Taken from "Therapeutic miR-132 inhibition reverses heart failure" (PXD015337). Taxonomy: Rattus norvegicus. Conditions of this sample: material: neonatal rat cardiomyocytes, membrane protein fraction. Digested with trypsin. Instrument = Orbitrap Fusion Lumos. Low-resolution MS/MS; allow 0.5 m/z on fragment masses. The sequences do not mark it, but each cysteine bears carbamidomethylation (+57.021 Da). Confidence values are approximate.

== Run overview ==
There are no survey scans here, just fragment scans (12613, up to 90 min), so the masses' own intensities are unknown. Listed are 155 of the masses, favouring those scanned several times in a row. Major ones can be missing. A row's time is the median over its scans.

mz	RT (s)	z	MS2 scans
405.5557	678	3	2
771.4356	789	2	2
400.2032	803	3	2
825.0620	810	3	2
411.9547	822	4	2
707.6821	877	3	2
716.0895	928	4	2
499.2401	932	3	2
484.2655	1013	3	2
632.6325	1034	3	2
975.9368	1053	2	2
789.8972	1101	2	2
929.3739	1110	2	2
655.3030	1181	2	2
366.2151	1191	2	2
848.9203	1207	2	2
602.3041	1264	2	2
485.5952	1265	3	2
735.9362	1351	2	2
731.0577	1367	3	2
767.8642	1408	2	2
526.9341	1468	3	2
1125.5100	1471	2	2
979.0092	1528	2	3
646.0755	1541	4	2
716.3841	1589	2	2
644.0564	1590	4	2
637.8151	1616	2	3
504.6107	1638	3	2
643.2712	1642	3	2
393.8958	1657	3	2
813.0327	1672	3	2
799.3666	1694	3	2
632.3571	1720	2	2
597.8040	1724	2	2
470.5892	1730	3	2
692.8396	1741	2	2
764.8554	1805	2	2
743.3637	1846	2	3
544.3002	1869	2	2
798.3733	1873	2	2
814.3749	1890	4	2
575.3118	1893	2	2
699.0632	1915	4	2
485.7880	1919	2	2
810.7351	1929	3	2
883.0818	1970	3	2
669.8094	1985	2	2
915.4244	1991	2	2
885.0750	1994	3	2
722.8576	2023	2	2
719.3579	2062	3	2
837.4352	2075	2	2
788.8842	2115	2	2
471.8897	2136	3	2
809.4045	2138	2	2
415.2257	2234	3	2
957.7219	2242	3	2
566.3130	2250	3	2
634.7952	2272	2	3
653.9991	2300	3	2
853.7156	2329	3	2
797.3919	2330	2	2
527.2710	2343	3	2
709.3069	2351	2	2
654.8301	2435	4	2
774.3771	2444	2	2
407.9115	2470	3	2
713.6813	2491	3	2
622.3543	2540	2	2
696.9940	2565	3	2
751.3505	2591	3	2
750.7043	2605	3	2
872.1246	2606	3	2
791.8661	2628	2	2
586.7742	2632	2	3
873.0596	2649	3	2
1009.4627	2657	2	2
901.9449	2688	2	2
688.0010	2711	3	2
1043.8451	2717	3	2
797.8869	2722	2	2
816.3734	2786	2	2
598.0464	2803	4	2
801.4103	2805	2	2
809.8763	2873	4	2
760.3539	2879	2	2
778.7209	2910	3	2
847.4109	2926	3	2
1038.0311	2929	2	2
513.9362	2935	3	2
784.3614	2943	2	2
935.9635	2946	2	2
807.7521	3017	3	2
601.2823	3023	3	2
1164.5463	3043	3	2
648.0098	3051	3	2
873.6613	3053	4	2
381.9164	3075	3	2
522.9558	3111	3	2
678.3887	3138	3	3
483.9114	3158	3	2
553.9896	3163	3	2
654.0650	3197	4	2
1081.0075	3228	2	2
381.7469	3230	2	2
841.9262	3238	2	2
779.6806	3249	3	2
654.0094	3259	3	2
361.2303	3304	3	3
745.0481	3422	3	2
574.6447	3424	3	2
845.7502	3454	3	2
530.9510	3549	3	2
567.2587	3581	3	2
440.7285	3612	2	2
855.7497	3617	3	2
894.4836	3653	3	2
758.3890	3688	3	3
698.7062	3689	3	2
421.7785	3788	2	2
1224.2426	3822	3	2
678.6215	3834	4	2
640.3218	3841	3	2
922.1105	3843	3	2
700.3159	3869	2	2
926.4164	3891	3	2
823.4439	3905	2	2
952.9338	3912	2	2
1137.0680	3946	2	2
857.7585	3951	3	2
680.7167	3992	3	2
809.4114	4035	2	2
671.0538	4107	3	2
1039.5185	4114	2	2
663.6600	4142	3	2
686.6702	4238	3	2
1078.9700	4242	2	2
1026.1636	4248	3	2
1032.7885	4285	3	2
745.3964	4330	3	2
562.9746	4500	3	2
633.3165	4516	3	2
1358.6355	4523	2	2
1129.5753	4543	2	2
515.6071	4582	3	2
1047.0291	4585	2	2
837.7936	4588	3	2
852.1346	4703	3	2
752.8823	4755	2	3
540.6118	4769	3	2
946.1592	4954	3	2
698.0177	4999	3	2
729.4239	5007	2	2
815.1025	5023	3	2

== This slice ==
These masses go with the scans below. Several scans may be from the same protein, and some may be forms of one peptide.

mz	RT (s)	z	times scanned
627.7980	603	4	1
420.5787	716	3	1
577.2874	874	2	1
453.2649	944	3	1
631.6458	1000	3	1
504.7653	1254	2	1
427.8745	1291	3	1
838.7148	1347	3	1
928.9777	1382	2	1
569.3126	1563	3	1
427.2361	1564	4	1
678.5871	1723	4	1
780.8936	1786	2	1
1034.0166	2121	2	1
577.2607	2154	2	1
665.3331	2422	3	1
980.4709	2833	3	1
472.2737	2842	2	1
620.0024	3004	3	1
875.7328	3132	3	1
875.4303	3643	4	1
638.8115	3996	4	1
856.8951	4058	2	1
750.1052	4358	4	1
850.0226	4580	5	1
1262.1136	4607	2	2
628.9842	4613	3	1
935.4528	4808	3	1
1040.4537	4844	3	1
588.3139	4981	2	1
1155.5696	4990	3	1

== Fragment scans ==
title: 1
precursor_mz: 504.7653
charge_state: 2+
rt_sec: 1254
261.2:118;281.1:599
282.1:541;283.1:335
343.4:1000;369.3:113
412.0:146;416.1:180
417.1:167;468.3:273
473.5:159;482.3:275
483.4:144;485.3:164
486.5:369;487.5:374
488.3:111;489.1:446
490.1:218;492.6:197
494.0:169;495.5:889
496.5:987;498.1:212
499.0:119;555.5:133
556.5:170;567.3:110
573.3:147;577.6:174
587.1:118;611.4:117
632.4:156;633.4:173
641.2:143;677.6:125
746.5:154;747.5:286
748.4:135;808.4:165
Marked peaks:
m/z 343.4: b3 +RGE
m/z 577.6: b5 +SF
m/z 747.5: b7 +GI
m/z 495.5: precursor-H2O(2+)
m/z 748.4: b7+i
Peptide call: RGESFGISR 40%; else YPCVLDLK selected as M+1 10%
The evidence is split between these peptides.
Source protein: Sorting nexin 14 (Snx14, A0A8I6AT69), if the peptide is right

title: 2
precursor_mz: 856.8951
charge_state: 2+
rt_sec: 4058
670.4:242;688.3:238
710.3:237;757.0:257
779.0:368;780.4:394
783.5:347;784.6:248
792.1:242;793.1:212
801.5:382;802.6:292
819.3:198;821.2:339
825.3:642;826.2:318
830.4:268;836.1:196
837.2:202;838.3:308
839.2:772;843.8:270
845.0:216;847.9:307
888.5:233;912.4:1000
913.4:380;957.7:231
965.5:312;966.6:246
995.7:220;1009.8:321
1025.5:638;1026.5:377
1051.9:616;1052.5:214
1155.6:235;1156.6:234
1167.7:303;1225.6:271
Marked peaks:
m/z 710.3: y6
m/z 825.3: y7 +D
m/z 912.4: y8 +S
m/z 1025.5: y9 +L
m/z 1225.6: y11 +SL
m/z 757.0: y13(2+) +TW
m/z 688.3: b6
m/z 801.5: b7 +L
m/z 888.5: b8 +S
m/z 670.4: b6-H2O
m/z 783.5: b7-H2O
m/z 847.9: precursor-H2O(2+)
m/z 826.2: y7+i
m/z 913.4: y8+i
m/z 1026.5: y9+i
Peptide call: AETWSLLSDSTMDTR 99%
Source protein: Dysferlin (Dysf, A0A0G2K7B6)

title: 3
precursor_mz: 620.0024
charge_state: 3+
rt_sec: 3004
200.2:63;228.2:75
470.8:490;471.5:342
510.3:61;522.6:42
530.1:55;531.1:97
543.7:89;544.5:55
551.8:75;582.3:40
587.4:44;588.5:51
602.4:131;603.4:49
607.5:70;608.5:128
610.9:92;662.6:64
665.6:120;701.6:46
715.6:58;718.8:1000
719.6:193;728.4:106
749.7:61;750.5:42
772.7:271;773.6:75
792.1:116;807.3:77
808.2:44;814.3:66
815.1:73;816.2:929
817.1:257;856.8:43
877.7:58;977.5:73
Marked peaks:
m/z 602.4: y5
m/z 665.6: y12(2+)
m/z 816.2: y15(2+) +SDV
m/z 228.2: b2 +NL
m/z 701.6: b7
m/z 543.7: b10(2+) +KQE
m/z 856.8: b16(2+)
m/z 200.2: a2
m/z 772.7: y14(2+) or y7
m/z 603.4: y5+i
Peptide call: NLSDVATKQEGLENVLK 99%
Source protein: Junction plakoglobin (Jup, Q6P0K8)

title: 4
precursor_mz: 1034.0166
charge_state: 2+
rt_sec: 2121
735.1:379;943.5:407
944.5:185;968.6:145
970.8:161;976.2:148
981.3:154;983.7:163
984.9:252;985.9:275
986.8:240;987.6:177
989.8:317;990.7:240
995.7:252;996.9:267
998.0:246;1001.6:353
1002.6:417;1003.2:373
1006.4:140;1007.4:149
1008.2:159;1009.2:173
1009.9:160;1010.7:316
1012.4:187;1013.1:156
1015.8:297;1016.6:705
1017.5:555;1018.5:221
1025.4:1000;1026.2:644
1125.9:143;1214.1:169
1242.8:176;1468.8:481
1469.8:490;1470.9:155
Marked peaks:
m/z 943.5: y8
m/z 1242.8: y11 +GLE
m/z 1468.8: y13 +PE
m/z 735.1: y13(2+)
m/z 995.7: b9
m/z 1025.4: precursor-H2O(2+)
m/z 944.5: y8+i
m/z 1469.8: y13+i
Peptide call: QLEVEPEGLEPEAENKQK 60%
Source protein: Lon protease homolog, mitochondrial (Lonp1, Q924S5), if the peptide is right

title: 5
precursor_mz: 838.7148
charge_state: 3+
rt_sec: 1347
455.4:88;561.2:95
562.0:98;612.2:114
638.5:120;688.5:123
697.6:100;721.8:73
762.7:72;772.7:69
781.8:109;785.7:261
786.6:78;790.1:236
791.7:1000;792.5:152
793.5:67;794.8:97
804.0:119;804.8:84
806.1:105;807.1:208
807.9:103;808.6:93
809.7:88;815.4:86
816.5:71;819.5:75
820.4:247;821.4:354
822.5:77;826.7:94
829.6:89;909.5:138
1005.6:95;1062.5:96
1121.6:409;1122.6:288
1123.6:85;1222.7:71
Marked peaks:
m/z 808.6: y6
m/z 909.5: y7 +T
m/z 455.4: y7(2+)
m/z 1121.6: y9 +PD
m/z 1222.7: y10 +T
m/z 762.7: y13(2+) +ATE
m/z 826.7: y14(2+) +Q
m/z 1005.6: y17(2+) +EDN
m/z 791.7: y20(3+) +PHQ
m/z 1062.5: b10
m/z 697.6: b13(2+) +TET
m/z 688.5: b13-H2O(2+)
m/z 638.5: y4 or b12-NH3(2+)
m/z 1122.6: y9+i
Peptide call: AAPHQEDNQATETPDTGLYYHR 90%
Source protein: Nucleobindin-1 (Nucb1, Q63083)

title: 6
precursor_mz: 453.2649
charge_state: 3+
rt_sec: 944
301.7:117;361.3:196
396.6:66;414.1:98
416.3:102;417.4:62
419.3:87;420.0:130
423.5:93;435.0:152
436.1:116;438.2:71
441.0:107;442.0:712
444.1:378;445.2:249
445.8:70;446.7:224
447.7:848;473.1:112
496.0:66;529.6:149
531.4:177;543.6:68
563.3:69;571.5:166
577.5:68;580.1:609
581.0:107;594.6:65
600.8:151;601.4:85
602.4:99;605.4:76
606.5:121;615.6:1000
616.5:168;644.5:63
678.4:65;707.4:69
Marked peaks:
m/z 416.3: y3 +KLR
m/z 531.4: y4 +D
m/z 602.4: y5 +A
m/z 301.7: y5(2+)
m/z 423.5: y7(2+) +NE
m/z 473.1: y8(2+) +V
m/z 529.6: y9(2+) +L
m/z 580.1: y10(2+) +T
m/z 615.6: y11(2+) +A
m/z 447.7: precursor-H2O(3+)
Peptide call: KATLVNEADKLR 99%
Source protein: Aminopeptidase N (Anpep, P15684)

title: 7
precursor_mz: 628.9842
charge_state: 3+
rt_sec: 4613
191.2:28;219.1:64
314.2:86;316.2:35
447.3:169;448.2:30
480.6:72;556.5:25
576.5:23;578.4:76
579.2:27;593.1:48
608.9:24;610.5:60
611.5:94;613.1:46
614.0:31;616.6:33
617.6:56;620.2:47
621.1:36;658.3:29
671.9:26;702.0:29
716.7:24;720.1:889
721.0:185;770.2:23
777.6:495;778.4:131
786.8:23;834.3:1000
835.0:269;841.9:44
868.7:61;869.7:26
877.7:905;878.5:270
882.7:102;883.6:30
Marked peaks:
m/z 576.5: y6
m/z 578.4: y11(2+)
m/z 720.1: y14(2+) +PAD
m/z 777.6: y15(2+) +D
m/z 877.7: y17(2+) +SL
m/z 219.1: b2 +MS
m/z 447.3: b4 +LD
m/z 314.2: b3-H2O
m/z 191.2: a2
m/z 834.3: y16(2+) or b16(2+)
m/z 448.2: b4+i
Peptide call: MSLDPADLTHDISGLTAK 90%
Source protein: Neudesin (Nenf, Q6IUR5)

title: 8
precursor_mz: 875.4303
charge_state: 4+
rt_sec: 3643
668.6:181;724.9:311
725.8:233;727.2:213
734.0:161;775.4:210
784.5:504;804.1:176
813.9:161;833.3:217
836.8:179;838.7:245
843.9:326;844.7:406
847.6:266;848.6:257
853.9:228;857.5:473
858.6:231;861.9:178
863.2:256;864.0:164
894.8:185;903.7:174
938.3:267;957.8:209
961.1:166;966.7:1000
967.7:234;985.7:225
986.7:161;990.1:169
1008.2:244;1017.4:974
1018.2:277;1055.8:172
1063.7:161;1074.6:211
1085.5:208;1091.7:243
Marked peaks:
m/z 894.8: y16(2+)
m/z 938.3: y17(2+) +S
m/z 966.7: y18(2+) +G
m/z 1017.4: y19(2+) +T
m/z 784.5: b14(2+)
Peptide call: VEGDTCSLNEFTITGSTYAPIGEVQKDDKPVK 90%
Source protein: Sarcoplasmic/endoplasmic reticulum calcium ATPase 2 (Atp2a2, P11507)

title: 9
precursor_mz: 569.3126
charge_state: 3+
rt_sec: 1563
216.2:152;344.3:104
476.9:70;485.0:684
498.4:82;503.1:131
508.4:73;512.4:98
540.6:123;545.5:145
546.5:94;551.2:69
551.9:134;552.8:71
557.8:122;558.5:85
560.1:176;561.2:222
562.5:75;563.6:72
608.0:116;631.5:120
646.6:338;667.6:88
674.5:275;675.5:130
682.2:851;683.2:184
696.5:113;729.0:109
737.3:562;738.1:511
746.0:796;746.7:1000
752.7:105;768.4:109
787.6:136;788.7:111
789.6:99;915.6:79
Marked peaks:
m/z 545.5: y4
m/z 674.5: y5 +E
m/z 787.6: y6 +I
m/z 915.6: y7 +Q
m/z 646.6: y10(2+) +FTQ
m/z 682.2: y11(2+) +A
m/z 746.0: y12(2+) +Q
m/z 540.6: y13(3+) +K
m/z 216.2: b2 +SK
m/z 344.3: b3 +Q
m/z 562.5: b5 +AF
m/z 675.5: y5+i
Peptide call: SKQAFTQQIEELKR 99%
Source protein: Myosin-3 (Myh3, P12847)

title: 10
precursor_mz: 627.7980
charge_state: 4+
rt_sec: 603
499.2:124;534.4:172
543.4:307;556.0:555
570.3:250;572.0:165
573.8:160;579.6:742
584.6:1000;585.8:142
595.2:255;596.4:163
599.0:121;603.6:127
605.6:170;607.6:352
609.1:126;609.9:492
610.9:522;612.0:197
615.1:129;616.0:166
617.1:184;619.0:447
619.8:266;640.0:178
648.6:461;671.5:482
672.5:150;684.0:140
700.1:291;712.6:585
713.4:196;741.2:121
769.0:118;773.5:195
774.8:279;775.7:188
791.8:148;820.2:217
Marked peaks:
m/z 648.6: y13(2+)
m/z 712.6: y15(2+) +GA
m/z 820.2: y18(2+) +GSA
m/z 579.6: y19(3+) +P
m/z 773.5: b8
m/z 543.4: b12(2+)
m/z 572.0: b13(2+) +G
m/z 607.6: b14(2+) +A
m/z 671.5: b15(2+) +Q
m/z 700.1: b16(2+) +G
Peptide call: GETGNKGEPGSAGAQGPPGPSGEEGKR 90%
Source protein: Collagen alpha-2(I) chain (Col1a2, P02466)

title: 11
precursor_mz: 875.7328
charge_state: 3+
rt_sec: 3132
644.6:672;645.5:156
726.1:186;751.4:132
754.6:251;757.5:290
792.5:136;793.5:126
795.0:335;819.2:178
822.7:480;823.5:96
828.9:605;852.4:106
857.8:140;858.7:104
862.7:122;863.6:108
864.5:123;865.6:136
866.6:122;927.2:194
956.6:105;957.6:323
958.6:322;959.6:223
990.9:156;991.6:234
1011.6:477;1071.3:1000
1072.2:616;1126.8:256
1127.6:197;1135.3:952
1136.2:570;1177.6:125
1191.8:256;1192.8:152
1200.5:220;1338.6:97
Marked peaks:
m/z 644.6: y9(2+)
m/z 726.1: y10(2+) +Y
m/z 754.6: y11(2+) +G
m/z 819.2: y12(2+) +E
m/z 862.7: y13(2+) +S
m/z 927.2: y14(2+) +E
m/z 990.9: y15(2+) +Q
m/z 1071.3: y16(2+) +C
m/z 1135.3: y17(2+) +Q
m/z 1191.8: y18(2+) +L
m/z 795.0: y18(3+)
m/z 828.9: y19(3+) +T
m/z 852.4: y20(3+) +A
m/z 1338.6: b12
Peptide call: AATLQCQESEGYPRPYYSWYR 99%
Source protein: Junctional adhesion molecule C (Jam3, Q68FQ2)

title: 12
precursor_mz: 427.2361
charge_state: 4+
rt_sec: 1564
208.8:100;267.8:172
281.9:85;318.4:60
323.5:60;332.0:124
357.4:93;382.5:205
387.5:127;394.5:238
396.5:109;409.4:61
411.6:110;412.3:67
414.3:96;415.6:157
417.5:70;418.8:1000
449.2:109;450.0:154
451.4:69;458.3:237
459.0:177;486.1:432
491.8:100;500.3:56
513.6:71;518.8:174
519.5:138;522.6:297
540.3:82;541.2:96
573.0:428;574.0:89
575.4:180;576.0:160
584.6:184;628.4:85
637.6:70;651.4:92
Marked peaks:
m/z 458.3: y7(2+)
m/z 522.6: y8(2+) +Q
m/z 573.0: y9(2+) +T
m/z 281.9: b5(2+)
m/z 396.5: b7(2+) +TQ
m/z 451.4: b8-H2O(2+)
Peptide call: SKQAFTQQIEELKR 98%
Source protein: Myosin-3 (Myh3, P12847)

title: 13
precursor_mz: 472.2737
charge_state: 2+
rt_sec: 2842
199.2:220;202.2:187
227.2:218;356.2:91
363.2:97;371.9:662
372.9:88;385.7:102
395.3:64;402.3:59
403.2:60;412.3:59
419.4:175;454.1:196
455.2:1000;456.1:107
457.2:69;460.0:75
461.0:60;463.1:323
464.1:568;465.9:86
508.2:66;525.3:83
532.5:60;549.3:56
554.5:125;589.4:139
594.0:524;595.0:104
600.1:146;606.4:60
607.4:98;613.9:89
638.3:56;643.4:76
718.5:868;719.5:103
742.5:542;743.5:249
Marked peaks:
m/z 419.4: y3 +LMR
m/z 532.5: y4 +I
m/z 742.5: y6 +PL
m/z 371.9: y6(2+)
m/z 202.2: b2 +SN
m/z 412.3: b4 +PL
m/z 525.3: b5 +I
m/z 638.3: b6 +L
m/z 402.3: y3-NH3
m/z 395.3: b4-NH3
m/z 508.2: b5-NH3
m/z 463.1: precursor-H2O(2+)
m/z 743.5: y6+i
Peptide call: SNPLILMR 98%
Source protein: Receptor tyrosine kinase-like orphan receptor 2 (Ror2, A0ABK0M2Z2)

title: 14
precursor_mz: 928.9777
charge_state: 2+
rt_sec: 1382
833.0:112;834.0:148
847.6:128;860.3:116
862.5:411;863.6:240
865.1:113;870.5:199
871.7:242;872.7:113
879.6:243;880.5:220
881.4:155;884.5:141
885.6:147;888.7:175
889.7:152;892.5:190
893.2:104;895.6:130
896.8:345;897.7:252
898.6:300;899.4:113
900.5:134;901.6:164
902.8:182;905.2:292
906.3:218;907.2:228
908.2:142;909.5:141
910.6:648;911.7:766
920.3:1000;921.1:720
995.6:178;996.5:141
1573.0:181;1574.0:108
Marked peaks:
m/z 862.5: y8
m/z 1573.0: y15
m/z 865.1: y16(2+) +R
m/z 995.6: b9
m/z 920.3: precursor-H2O(2+)
m/z 863.6: y8+i
m/z 996.5: b9+i
m/z 1574.0: y15+i
Peptide call: QRPASLVQDTTSAETPR 90%
Source protein: Heme oxygenase 1 (Hmox1, P06762)

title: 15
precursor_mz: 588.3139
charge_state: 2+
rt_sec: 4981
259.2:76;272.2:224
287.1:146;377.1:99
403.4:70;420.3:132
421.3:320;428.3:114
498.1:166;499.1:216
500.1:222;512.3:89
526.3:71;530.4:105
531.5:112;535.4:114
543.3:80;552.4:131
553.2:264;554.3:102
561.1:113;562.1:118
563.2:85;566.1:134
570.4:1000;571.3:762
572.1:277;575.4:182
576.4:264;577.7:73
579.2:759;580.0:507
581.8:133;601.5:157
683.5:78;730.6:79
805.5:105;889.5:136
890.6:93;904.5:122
Marked peaks:
m/z 272.2: y2 +PR
m/z 428.3: y3 +R
m/z 575.4: y4 +M(ox)
m/z 601.5: b6
m/z 904.5: b8 +M(ox)R
m/z 730.6: b7-H2O
m/z 579.2: precursor-H2O(2+)
Peptide call: TLATDVM(ox)RPR 90%
Source protein: H(+)/Cl(-) exchange transporter 4 (Clcn4, P51794)

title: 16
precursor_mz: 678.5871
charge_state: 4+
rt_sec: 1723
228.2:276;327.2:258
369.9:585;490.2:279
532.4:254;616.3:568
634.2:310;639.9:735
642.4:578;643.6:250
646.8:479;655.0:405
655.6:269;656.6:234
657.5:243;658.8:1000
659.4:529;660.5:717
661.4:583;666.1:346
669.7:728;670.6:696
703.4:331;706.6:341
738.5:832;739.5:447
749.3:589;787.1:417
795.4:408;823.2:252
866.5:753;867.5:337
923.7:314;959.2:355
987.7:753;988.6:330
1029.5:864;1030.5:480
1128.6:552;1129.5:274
Marked peaks:
m/z 738.5: y8
m/z 369.9: y8(2+)
m/z 795.4: y9 +G
m/z 866.5: y10 +A
m/z 655.0: y23(3+)
m/z 706.6: y25(3+) +PG
m/z 787.1: y28(3+) +IGA
m/z 923.7: b23(2+)
m/z 959.2: b24(2+) +A
m/z 987.7: b25(2+) +G
m/z 749.3: b10 or y27(3+)
m/z 739.5: y8+i
m/z 867.5: y10+i
Peptide call: GAPGAIGAPGPAGASGDRGEAGAAGPSGPAGPR 60%
Source protein: Collagen alpha-2(I) chain (Col1a2, P02466), if the peptide is right

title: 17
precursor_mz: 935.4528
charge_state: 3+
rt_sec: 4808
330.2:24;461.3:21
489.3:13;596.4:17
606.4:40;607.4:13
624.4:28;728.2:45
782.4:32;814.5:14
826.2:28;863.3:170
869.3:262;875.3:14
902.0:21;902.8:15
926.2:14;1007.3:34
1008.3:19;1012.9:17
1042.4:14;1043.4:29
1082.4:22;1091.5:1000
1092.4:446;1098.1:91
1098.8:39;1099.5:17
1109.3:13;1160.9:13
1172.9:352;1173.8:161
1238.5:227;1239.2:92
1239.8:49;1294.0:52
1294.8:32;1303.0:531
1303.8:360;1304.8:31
Marked peaks:
m/z 1007.3: y16(2+)
m/z 1091.5: y18(2+) +PA
m/z 1172.9: y19(2+) +Y
m/z 782.4: y19(3+)
m/z 1238.5: y20(2+) +M
m/z 1303.0: y21(2+) +E
m/z 902.0: y22(3+) +V
m/z 330.2: b3 +TVE
m/z 461.3: b4 +M
m/z 624.4: b5 +Y
m/z 606.4: b5-H2O
m/z 607.4: b5-H2O+i
Peptide call: TVEMYPAYTEEELKRFEEELAAR 90%
Source protein: Nucleobindin-1 (Nucb1, Q63083)

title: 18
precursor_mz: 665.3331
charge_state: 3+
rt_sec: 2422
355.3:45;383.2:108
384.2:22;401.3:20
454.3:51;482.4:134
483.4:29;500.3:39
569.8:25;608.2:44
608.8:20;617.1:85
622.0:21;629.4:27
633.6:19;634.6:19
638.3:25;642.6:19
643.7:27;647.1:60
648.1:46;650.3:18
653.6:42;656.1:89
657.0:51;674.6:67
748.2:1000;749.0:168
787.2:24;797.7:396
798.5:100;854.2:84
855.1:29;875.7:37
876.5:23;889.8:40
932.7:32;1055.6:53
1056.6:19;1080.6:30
Marked peaks:
m/z 617.1: y11(2+)
m/z 674.6: y12(2+) +D
m/z 748.2: y13(2+) +F
m/z 797.7: y14(2+) +V
m/z 854.2: y15(2+) +L
m/z 889.8: y16(2+) +A
m/z 500.3: b5
m/z 383.2: b4-H2O
m/z 482.4: b5-H2O
m/z 629.4: b6-H2O
m/z 384.2: b4-H2O+i
m/z 483.4: b5-H2O+i
Peptide call: ESALVFDPQSSSISNKER 90%
Source protein: Aminopeptidase N (Anpep, P15684)

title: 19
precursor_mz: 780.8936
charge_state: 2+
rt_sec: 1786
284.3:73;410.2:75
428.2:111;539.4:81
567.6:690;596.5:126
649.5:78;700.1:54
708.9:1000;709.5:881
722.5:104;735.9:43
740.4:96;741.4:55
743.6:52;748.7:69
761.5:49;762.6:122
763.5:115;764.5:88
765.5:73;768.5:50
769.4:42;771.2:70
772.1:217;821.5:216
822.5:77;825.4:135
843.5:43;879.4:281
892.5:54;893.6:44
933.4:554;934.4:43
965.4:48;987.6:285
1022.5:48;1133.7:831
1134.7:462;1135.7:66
Marked peaks:
m/z 539.4: y5
m/z 596.5: y6 +G
m/z 764.5: y8 +PA
m/z 821.5: y9 +G
m/z 892.5: y10 +A
m/z 1133.7: y13 +PGS
m/z 567.6: y13(2+)
m/z 708.9: y16(2+) +PGE
m/z 428.2: b5
m/z 740.4: b9
m/z 965.4: b12 +GPA
m/z 1022.5: b13 +G
m/z 649.5: y7-H2O
m/z 410.2: b5-H2O
m/z 722.5: b9-H2O
m/z 772.1: precursor-H2O(2+)
m/z 741.4: b9+i
m/z 822.5: y9+i
m/z 1134.7: y13+i
Peptide call: GSPGEPGSAGPAGPPGLR 90%
Source protein: Collagen alpha-2(I) chain (Col1a2, P02466)

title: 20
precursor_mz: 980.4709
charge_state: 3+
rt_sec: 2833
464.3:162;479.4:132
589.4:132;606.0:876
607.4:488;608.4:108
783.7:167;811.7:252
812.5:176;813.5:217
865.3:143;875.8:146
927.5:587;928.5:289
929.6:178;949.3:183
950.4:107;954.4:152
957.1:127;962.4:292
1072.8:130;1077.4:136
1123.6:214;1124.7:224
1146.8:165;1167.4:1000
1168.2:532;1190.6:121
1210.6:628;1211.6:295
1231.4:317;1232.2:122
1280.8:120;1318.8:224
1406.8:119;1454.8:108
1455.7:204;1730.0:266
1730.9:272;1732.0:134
Marked peaks:
m/z 927.5: y10
m/z 464.3: y10(2+)
m/z 1210.6: y13 +PGE
m/z 606.0: y13(2+)
m/z 811.7: y18(2+)
m/z 875.8: y19(2+) +Q
m/z 949.3: y20(2+) +F
m/z 1167.4: y25(2+)
m/z 1231.4: y27(2+) +GA
m/z 1280.8: y28(2+) +V
m/z 479.4: b6
m/z 607.4: b8 +GA
m/z 1190.6: b14
m/z 1318.8: b15 +Q
m/z 1730.0: b20
m/z 865.3: b20(2+)
m/z 813.5: y9-NH3
m/z 589.4: b8-H2O
m/z 1454.8: b17-H2O
m/z 1455.7: b17-NH3
m/z 608.4: b8+i
m/z 928.5: y10+i
m/z 1211.6: y13+i
m/z 1730.9: b20+i
Peptide call: GPPGAVGAPGPQGFQGPAGEPGEPGQTGPAGSR 90%
Source protein: Collagen alpha-2(I) chain (Col1a2, P02466)

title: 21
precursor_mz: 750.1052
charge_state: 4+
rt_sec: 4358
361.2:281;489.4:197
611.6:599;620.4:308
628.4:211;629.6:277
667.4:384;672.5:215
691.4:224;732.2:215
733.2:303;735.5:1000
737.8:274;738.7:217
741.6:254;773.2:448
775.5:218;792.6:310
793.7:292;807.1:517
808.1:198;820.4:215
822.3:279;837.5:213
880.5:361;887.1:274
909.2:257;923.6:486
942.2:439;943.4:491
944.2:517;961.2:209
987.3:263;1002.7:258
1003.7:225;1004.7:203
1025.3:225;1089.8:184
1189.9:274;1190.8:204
Marked peaks:
m/z 361.2: y2 +WR
m/z 489.4: y3 +Q
m/z 620.4: y4 +M
m/z 820.4: y6 +AE
m/z 807.1: b14(2+)
m/z 887.1: b15(2+) +C
m/z 943.4: b16(2+) +I
m/z 629.6: b16(3+)
m/z 1025.3: b17(2+) +Y
m/z 1089.8: b18(2+) +E
m/z 1189.9: b20(2+) +AE
m/z 732.2: y5-NH3
Peptide call: RVPDITECKEGDVICIYEAEMQWR 90%
Source protein: NADH dehydrogenase [ubiquinone] 1 beta subcomplex subunit 10 (Ndufb10, A6HCX0)

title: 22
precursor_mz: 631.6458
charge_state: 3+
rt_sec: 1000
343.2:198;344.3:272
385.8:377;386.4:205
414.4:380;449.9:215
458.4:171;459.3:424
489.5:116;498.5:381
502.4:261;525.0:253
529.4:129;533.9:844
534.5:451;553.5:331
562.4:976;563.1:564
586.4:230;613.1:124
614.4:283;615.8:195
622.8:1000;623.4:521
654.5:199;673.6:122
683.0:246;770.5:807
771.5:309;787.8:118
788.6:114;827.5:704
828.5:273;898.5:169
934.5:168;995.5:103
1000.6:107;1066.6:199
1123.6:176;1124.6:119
Marked peaks:
m/z 529.4: y5
m/z 586.4: y6 +G
m/z 673.6: y7 +S
m/z 770.5: y8 +P
m/z 385.8: y8(2+)
m/z 827.5: y9 +G
m/z 414.4: y9(2+)
m/z 898.5: y10 +A
m/z 449.9: y10(2+)
m/z 343.2: b3 +GER
m/z 995.5: b11
m/z 498.5: b11(2+)
m/z 1066.6: b12 +A
m/z 533.9: b12(2+)
m/z 1123.6: b13 +G
m/z 562.4: b13(2+)
m/z 654.5: b15(2+) +PS
m/z 683.0: b16(2+) +G
m/z 787.8: b18(2+) +PI
m/z 489.5: b11-H2O(2+)
m/z 525.0: b12-H2O(2+)
m/z 553.5: b13-H2O(2+)
m/z 613.1: y14-H2O(2+) or y20(3+)
m/z 771.5: y8+i
m/z 828.5: y9+i
m/z 1124.6: b13+i
Peptide call: GERGPPGESGAAGPSGPIGSR 90%
Source protein: a variant or close relative of Collagen alpha-2(I) chain (Col1a2, P02466)

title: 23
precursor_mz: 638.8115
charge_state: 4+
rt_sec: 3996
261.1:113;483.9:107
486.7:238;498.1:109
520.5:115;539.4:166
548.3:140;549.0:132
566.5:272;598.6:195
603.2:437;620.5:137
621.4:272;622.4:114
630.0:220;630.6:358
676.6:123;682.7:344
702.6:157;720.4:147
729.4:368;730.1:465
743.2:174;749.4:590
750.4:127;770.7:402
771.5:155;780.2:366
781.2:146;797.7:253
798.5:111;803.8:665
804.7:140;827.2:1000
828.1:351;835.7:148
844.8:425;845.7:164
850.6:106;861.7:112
Marked peaks:
m/z 566.5: y9(2+)
m/z 729.4: y12(2+) +PND
m/z 486.7: y12(3+)
m/z 780.2: y13(2+) +T
m/z 520.5: y13(3+)
m/z 861.7: y14(2+) +Y
m/z 682.7: y17(3+) +SHV
m/z 749.4: y19(3+) +SL
m/z 803.8: y20(3+) +Y
m/z 498.1: b9(2+)
m/z 548.3: b10(2+) +T
m/z 720.4: y18(3+) or y12-H2O(2+)
Peptide call: GSYSLSHVYTPNDIHMVLEYAR 90%
Source protein: Beta-hexosaminidase subunit beta (Hexb, Q6AXR4)

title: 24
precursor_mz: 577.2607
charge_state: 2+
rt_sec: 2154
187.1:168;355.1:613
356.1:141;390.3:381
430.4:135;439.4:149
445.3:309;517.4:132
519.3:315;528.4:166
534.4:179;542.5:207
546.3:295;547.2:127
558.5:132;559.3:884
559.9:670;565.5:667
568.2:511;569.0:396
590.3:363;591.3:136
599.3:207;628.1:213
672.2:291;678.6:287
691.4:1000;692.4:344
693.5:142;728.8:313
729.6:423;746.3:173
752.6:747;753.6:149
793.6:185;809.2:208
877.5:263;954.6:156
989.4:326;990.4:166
Marked peaks:
m/z 390.3: y3 +GWK
m/z 519.3: y4 +E
m/z 590.3: y5 +A
m/z 691.4: y6 +T
m/z 877.5: y8 +GE
m/z 439.4: y8(2+)
m/z 430.4: y8-H2O(2+)
m/z 445.3: b4-H2O
m/z 546.3: b5-H2O
m/z 746.3: b7-H2O
m/z 989.4: b9-H2O
m/z 568.2: precursor-H2O(2+)
m/z 547.2: b5-H2O+i
m/z 591.3: y5+i
m/z 692.4: y6+i
m/z 990.4: b9-H2O+i
Peptide call: EFGETAEGWK 99%
Source protein: Nucleobindin-1 (Nucb1, Q63083)

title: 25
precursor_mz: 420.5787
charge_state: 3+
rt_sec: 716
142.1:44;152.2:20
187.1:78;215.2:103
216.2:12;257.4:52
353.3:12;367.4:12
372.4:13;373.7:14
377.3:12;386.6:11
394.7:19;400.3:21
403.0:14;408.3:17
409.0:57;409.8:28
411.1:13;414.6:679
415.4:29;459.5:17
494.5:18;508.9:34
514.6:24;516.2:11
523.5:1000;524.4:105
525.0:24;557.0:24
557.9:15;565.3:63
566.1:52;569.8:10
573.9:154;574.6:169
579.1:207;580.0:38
Marked peaks:
m/z 573.9: y5
m/z 257.4: b2 +KQ
m/z 574.6: b5 +SDD
m/z 414.6: precursor-H2O(3+)
Peptide call: KQSDDILTVLK 95%
Source protein: IQ motif containing GTPase activating protein 2 (Iqgap2, A0A8I6AM38)

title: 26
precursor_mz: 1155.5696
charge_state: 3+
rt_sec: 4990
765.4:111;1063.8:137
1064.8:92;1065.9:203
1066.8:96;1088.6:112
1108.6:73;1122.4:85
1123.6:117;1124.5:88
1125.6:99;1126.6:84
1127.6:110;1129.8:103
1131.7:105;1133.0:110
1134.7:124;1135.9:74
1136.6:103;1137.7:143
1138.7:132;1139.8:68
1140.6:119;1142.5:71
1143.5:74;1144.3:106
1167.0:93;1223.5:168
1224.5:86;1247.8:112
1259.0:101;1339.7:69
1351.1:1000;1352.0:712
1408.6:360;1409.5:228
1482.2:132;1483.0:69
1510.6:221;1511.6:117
Marked peaks:
m/z 1065.9: y19(2+)
m/z 1167.0: y21(2+) +SD
m/z 1351.1: y25(2+)
m/z 1408.6: y26(2+) +D
m/z 1482.2: y27(2+) +F
m/z 1510.6: y28(2+) +G
m/z 1088.6: y30(3+) +NE
m/z 765.4: b7
m/z 1223.5: y22(2+) or b23-H2O(2+)
m/z 1259.0: y23(2+) or b24-H2O(2+)
Peptide call: MANEGFDPSALSDPLYVLDQDKGAYLPLTPAR 90%
Source protein: long-chain-fatty-acid--CoA ligase (Slc27a3, A6J6L8)

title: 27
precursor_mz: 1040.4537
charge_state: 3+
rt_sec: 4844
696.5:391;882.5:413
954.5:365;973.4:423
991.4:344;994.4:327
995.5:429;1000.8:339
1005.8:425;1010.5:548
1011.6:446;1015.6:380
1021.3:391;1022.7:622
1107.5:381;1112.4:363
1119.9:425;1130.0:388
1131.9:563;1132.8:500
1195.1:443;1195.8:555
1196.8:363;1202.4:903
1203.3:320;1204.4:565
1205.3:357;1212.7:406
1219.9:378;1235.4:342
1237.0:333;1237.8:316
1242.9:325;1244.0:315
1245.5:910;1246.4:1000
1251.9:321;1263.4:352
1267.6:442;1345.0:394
Marked peaks:
m/z 696.5: y5
m/z 882.5: y6 +W
m/z 1010.5: y7 +Q
m/z 1195.8: y9 +GQ
m/z 1237.0: y19(2+)
m/z 991.4: b16(2+)
m/z 1119.9: b18(2+) +QQ
m/z 1212.7: b19(2+) +W
m/z 1263.4: b20(2+) +T
m/z 1345.0: b21(2+) +Y
m/z 1011.6: y7+i
m/z 1196.8: y9+i
Peptide call: ETWDDRWINDVEDSYGQQWTYEQR 90%
Source protein: Sodium/potassium-transporting ATPase subunit alpha-1 (Atp1a1, P06685)

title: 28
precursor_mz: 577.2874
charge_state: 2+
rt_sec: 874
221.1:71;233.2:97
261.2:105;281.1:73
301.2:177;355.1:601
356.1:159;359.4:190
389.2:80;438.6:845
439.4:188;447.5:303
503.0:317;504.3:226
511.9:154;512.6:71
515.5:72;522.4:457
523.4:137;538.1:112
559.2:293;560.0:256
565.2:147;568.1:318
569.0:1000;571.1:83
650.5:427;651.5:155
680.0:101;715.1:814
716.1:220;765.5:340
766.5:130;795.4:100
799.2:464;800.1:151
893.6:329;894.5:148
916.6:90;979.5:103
Marked peaks:
m/z 359.4: y3 +ALR
m/z 522.4: y4 +Y
m/z 650.5: y5 +K
m/z 765.5: y6 +D
m/z 893.6: y7 +Q
m/z 447.5: y7(2+)
m/z 511.9: y8(2+) +E
m/z 261.2: b2 +ME
m/z 389.2: b3 +Q
m/z 504.3: b4 +D
m/z 795.4: b6 +KY
m/z 979.5: b8 +AL
m/z 233.2: a2
m/z 568.1: precursor-H2O(2+)
m/z 523.4: y4+i
m/z 651.5: y5+i
m/z 766.5: y6+i
m/z 894.5: y7+i
Peptide call: MEQDKYALR 99%
Source protein: Trifunctional enzyme subunit beta, mitochondrial (Hadhb, Q60587)

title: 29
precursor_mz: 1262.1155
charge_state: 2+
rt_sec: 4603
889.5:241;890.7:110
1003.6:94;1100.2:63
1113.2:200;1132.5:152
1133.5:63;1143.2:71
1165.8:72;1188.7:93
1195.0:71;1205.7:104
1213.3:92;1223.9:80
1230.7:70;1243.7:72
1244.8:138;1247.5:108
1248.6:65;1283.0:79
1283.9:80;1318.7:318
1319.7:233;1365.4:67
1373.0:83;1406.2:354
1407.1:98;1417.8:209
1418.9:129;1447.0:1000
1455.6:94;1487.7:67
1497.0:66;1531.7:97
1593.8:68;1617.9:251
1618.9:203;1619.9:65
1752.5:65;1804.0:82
Marked peaks:
m/z 1003.6: y9
m/z 1132.5: y10 +E
m/z 1247.5: y11 +D
m/z 1318.7: y12 +A
m/z 1417.8: y13 +V
m/z 1617.9: y15 +SL
m/z 1804.0: y17 +SV
m/z 1205.7: b13
m/z 1230.7: y11-NH3
m/z 1188.7: b13-NH3
m/z 889.5: y8 or b10-NH3
m/z 1133.5: y10+i
m/z 1248.6: y11+i
m/z 1319.7: y12+i
m/z 1418.9: y13+i
m/z 1618.9: y15+i
Peptide call: VSNSGGSMSVSLVADENPFAQSALR 90%
Source protein: Gelsolin (Gsn, Q68FP1)

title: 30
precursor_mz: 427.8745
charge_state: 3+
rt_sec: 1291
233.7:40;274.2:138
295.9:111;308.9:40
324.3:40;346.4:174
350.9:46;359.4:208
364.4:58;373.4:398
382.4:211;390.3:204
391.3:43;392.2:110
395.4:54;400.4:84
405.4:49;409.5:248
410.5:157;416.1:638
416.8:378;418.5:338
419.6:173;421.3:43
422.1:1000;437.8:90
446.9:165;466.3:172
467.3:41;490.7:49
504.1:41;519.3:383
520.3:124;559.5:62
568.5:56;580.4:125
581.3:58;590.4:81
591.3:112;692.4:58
Compared with scan 24, the neutral mass is about 128.09 Da heavier. Shared peaks include scan 24's y3, y4 and y5.
Marked peaks:
m/z 390.3: y3 +GWK
m/z 519.3: y4 +E
m/z 590.4: y5 +A
m/z 295.9: y5(2+)
m/z 346.4: y6(2+) +T
m/z 405.4: b3 +KEF
m/z 591.3: b5 +GE
m/z 692.4: b6 +T
m/z 382.4: b7(2+) +A
m/z 446.9: b8(2+) +E
m/z 373.4: b7-H2O(2+)
m/z 437.8: b8-H2O(2+)
m/z 466.3: b9-H2O(2+)
m/z 422.1: precursor-H2O(3+)
m/z 391.3: y3+i
m/z 520.3: y4+i
Peptide call: KEFGETAEGWK 98%
Source protein: Nucleobindin-1 (Nucb1, Q63083)

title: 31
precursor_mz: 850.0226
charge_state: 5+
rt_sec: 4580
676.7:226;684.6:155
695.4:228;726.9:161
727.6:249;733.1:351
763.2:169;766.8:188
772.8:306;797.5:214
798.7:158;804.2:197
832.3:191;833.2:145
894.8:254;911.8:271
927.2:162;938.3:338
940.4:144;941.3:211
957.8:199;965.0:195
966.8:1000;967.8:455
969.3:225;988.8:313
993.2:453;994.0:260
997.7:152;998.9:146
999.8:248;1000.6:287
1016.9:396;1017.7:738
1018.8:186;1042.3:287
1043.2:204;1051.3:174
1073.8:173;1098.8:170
Marked peaks:
m/z 1016.9: y19(2+)
m/z 1073.8: y20(2+) +I
m/z 1000.6: b17(2+)
m/z 1051.3: b18(2+) +T
Peptide call: MFILDKVEGDTCSLNEFTITGSTYAPIGEVQKDDKPVK 90%
Source protein: Sarcoplasmic/endoplasmic reticulum calcium ATPase 2 (Atp2a2, P11507)

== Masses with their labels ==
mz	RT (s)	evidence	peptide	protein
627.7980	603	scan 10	GETGNKGEPGSAGAQGPPGPSGEEGKR	Col1a2
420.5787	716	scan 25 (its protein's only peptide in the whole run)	KQSDDILTVLK	Iqgap2 (rests on one peptide)
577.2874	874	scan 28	MEQDKYALR	Hadhb
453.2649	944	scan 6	KATLVNEADKLR	Anpep
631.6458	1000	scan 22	GERGPPGESGAAGPSGPIGSR	a variant or close relative of Col1a2
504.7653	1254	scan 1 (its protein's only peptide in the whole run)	RGESFGISR (only a guess)	Snx14, if the peptide is right (rests on one peptide)
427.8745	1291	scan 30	KEFGETAEGWK	Nucb1
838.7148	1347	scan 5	AAPHQEDNQATETPDTGLYYHR	Nucb1
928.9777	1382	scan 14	QRPASLVQDTTSAETPR	Hmox1
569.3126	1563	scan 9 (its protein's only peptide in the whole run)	SKQAFTQQIEELKR	Myh3 (rests on one peptide)
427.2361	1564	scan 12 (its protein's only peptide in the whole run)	SKQAFTQQIEELKR	Myh3 (rests on one peptide)
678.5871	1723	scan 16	GAPGAIGAPGPAGASGDRGEAGAAGPSGPAGPR (uncertain)	Col1a2, if the peptide is right
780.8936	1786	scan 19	GSPGEPGSAGPAGPPGLR	Col1a2
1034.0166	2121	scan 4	QLEVEPEGLEPEAENKQK (uncertain)	Lonp1, if the peptide is right
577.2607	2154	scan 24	EFGETAEGWK	Nucb1
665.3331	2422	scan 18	ESALVFDPQSSSISNKER	Anpep
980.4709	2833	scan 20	GPPGAVGAPGPQGFQGPAGEPGEPGQTGPAGSR	Col1a2
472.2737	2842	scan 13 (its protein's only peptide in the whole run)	SNPLILMR	Ror2 (rests on one peptide)
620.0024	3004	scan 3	NLSDVATKQEGLENVLK	Jup
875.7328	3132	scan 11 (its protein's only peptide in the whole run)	AATLQCQESEGYPRPYYSWYR	Jam3 (rests on one peptide)
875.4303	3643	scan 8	VEGDTCSLNEFTITGSTYAPIGEVQKDDKPVK	Atp2a2
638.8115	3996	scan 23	GSYSLSHVYTPNDIHMVLEYAR	Hexb
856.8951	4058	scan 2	AETWSLLSDSTMDTR	Dysf
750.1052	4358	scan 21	RVPDITECKEGDVICIYEAEMQWR	Ndufb10
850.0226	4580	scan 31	MFILDKVEGDTCSLNEFTITGSTYAPIGEVQKDDKPVK	Atp2a2
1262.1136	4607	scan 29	VSNSGGSMSVSLVADENPFAQSALR	Gsn
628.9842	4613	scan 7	MSLDPADLTHDISGLTAK	Nenf
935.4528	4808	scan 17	TVEMYPAYTEEELKRFEEELAAR	Nucb1
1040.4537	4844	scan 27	ETWDDRWINDVEDSYGQQWTYEQR	Atp1a1
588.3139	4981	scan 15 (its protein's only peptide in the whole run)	TLATDVM(ox)RPR	Clcn4 (rests on one peptide)
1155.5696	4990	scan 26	MANEGFDPSALSDPLYVLDQDKGAYLPLTPAR	Slc27a3

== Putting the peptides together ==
- Scans 5, 17, 24 and 30: 4 peptides of Nucleobindin-1 (Nucb1, Q63083). These scans cover residues 31-52 and 323-356 of its 459 residues.
- Scans 6 and 18: 2 peptides of Aminopeptidase N (Anpep, P15684). These scans cover residues 363-380 and 817-828 of its 965 residues.
- Scans 8 and 31: 2 peptides of Sarcoplasmic/endoplasmic reticulum calcium ATPase 2 (Atp2a2, P11507). These scans cover residues 366-403 of its 1043 residues.
- Scans 10, 19, 20 and 22: 4 peptides of Collagen alpha-2(I) chain (Col1a2, P02466) or of its close relatives. Scan 16 may belong here too.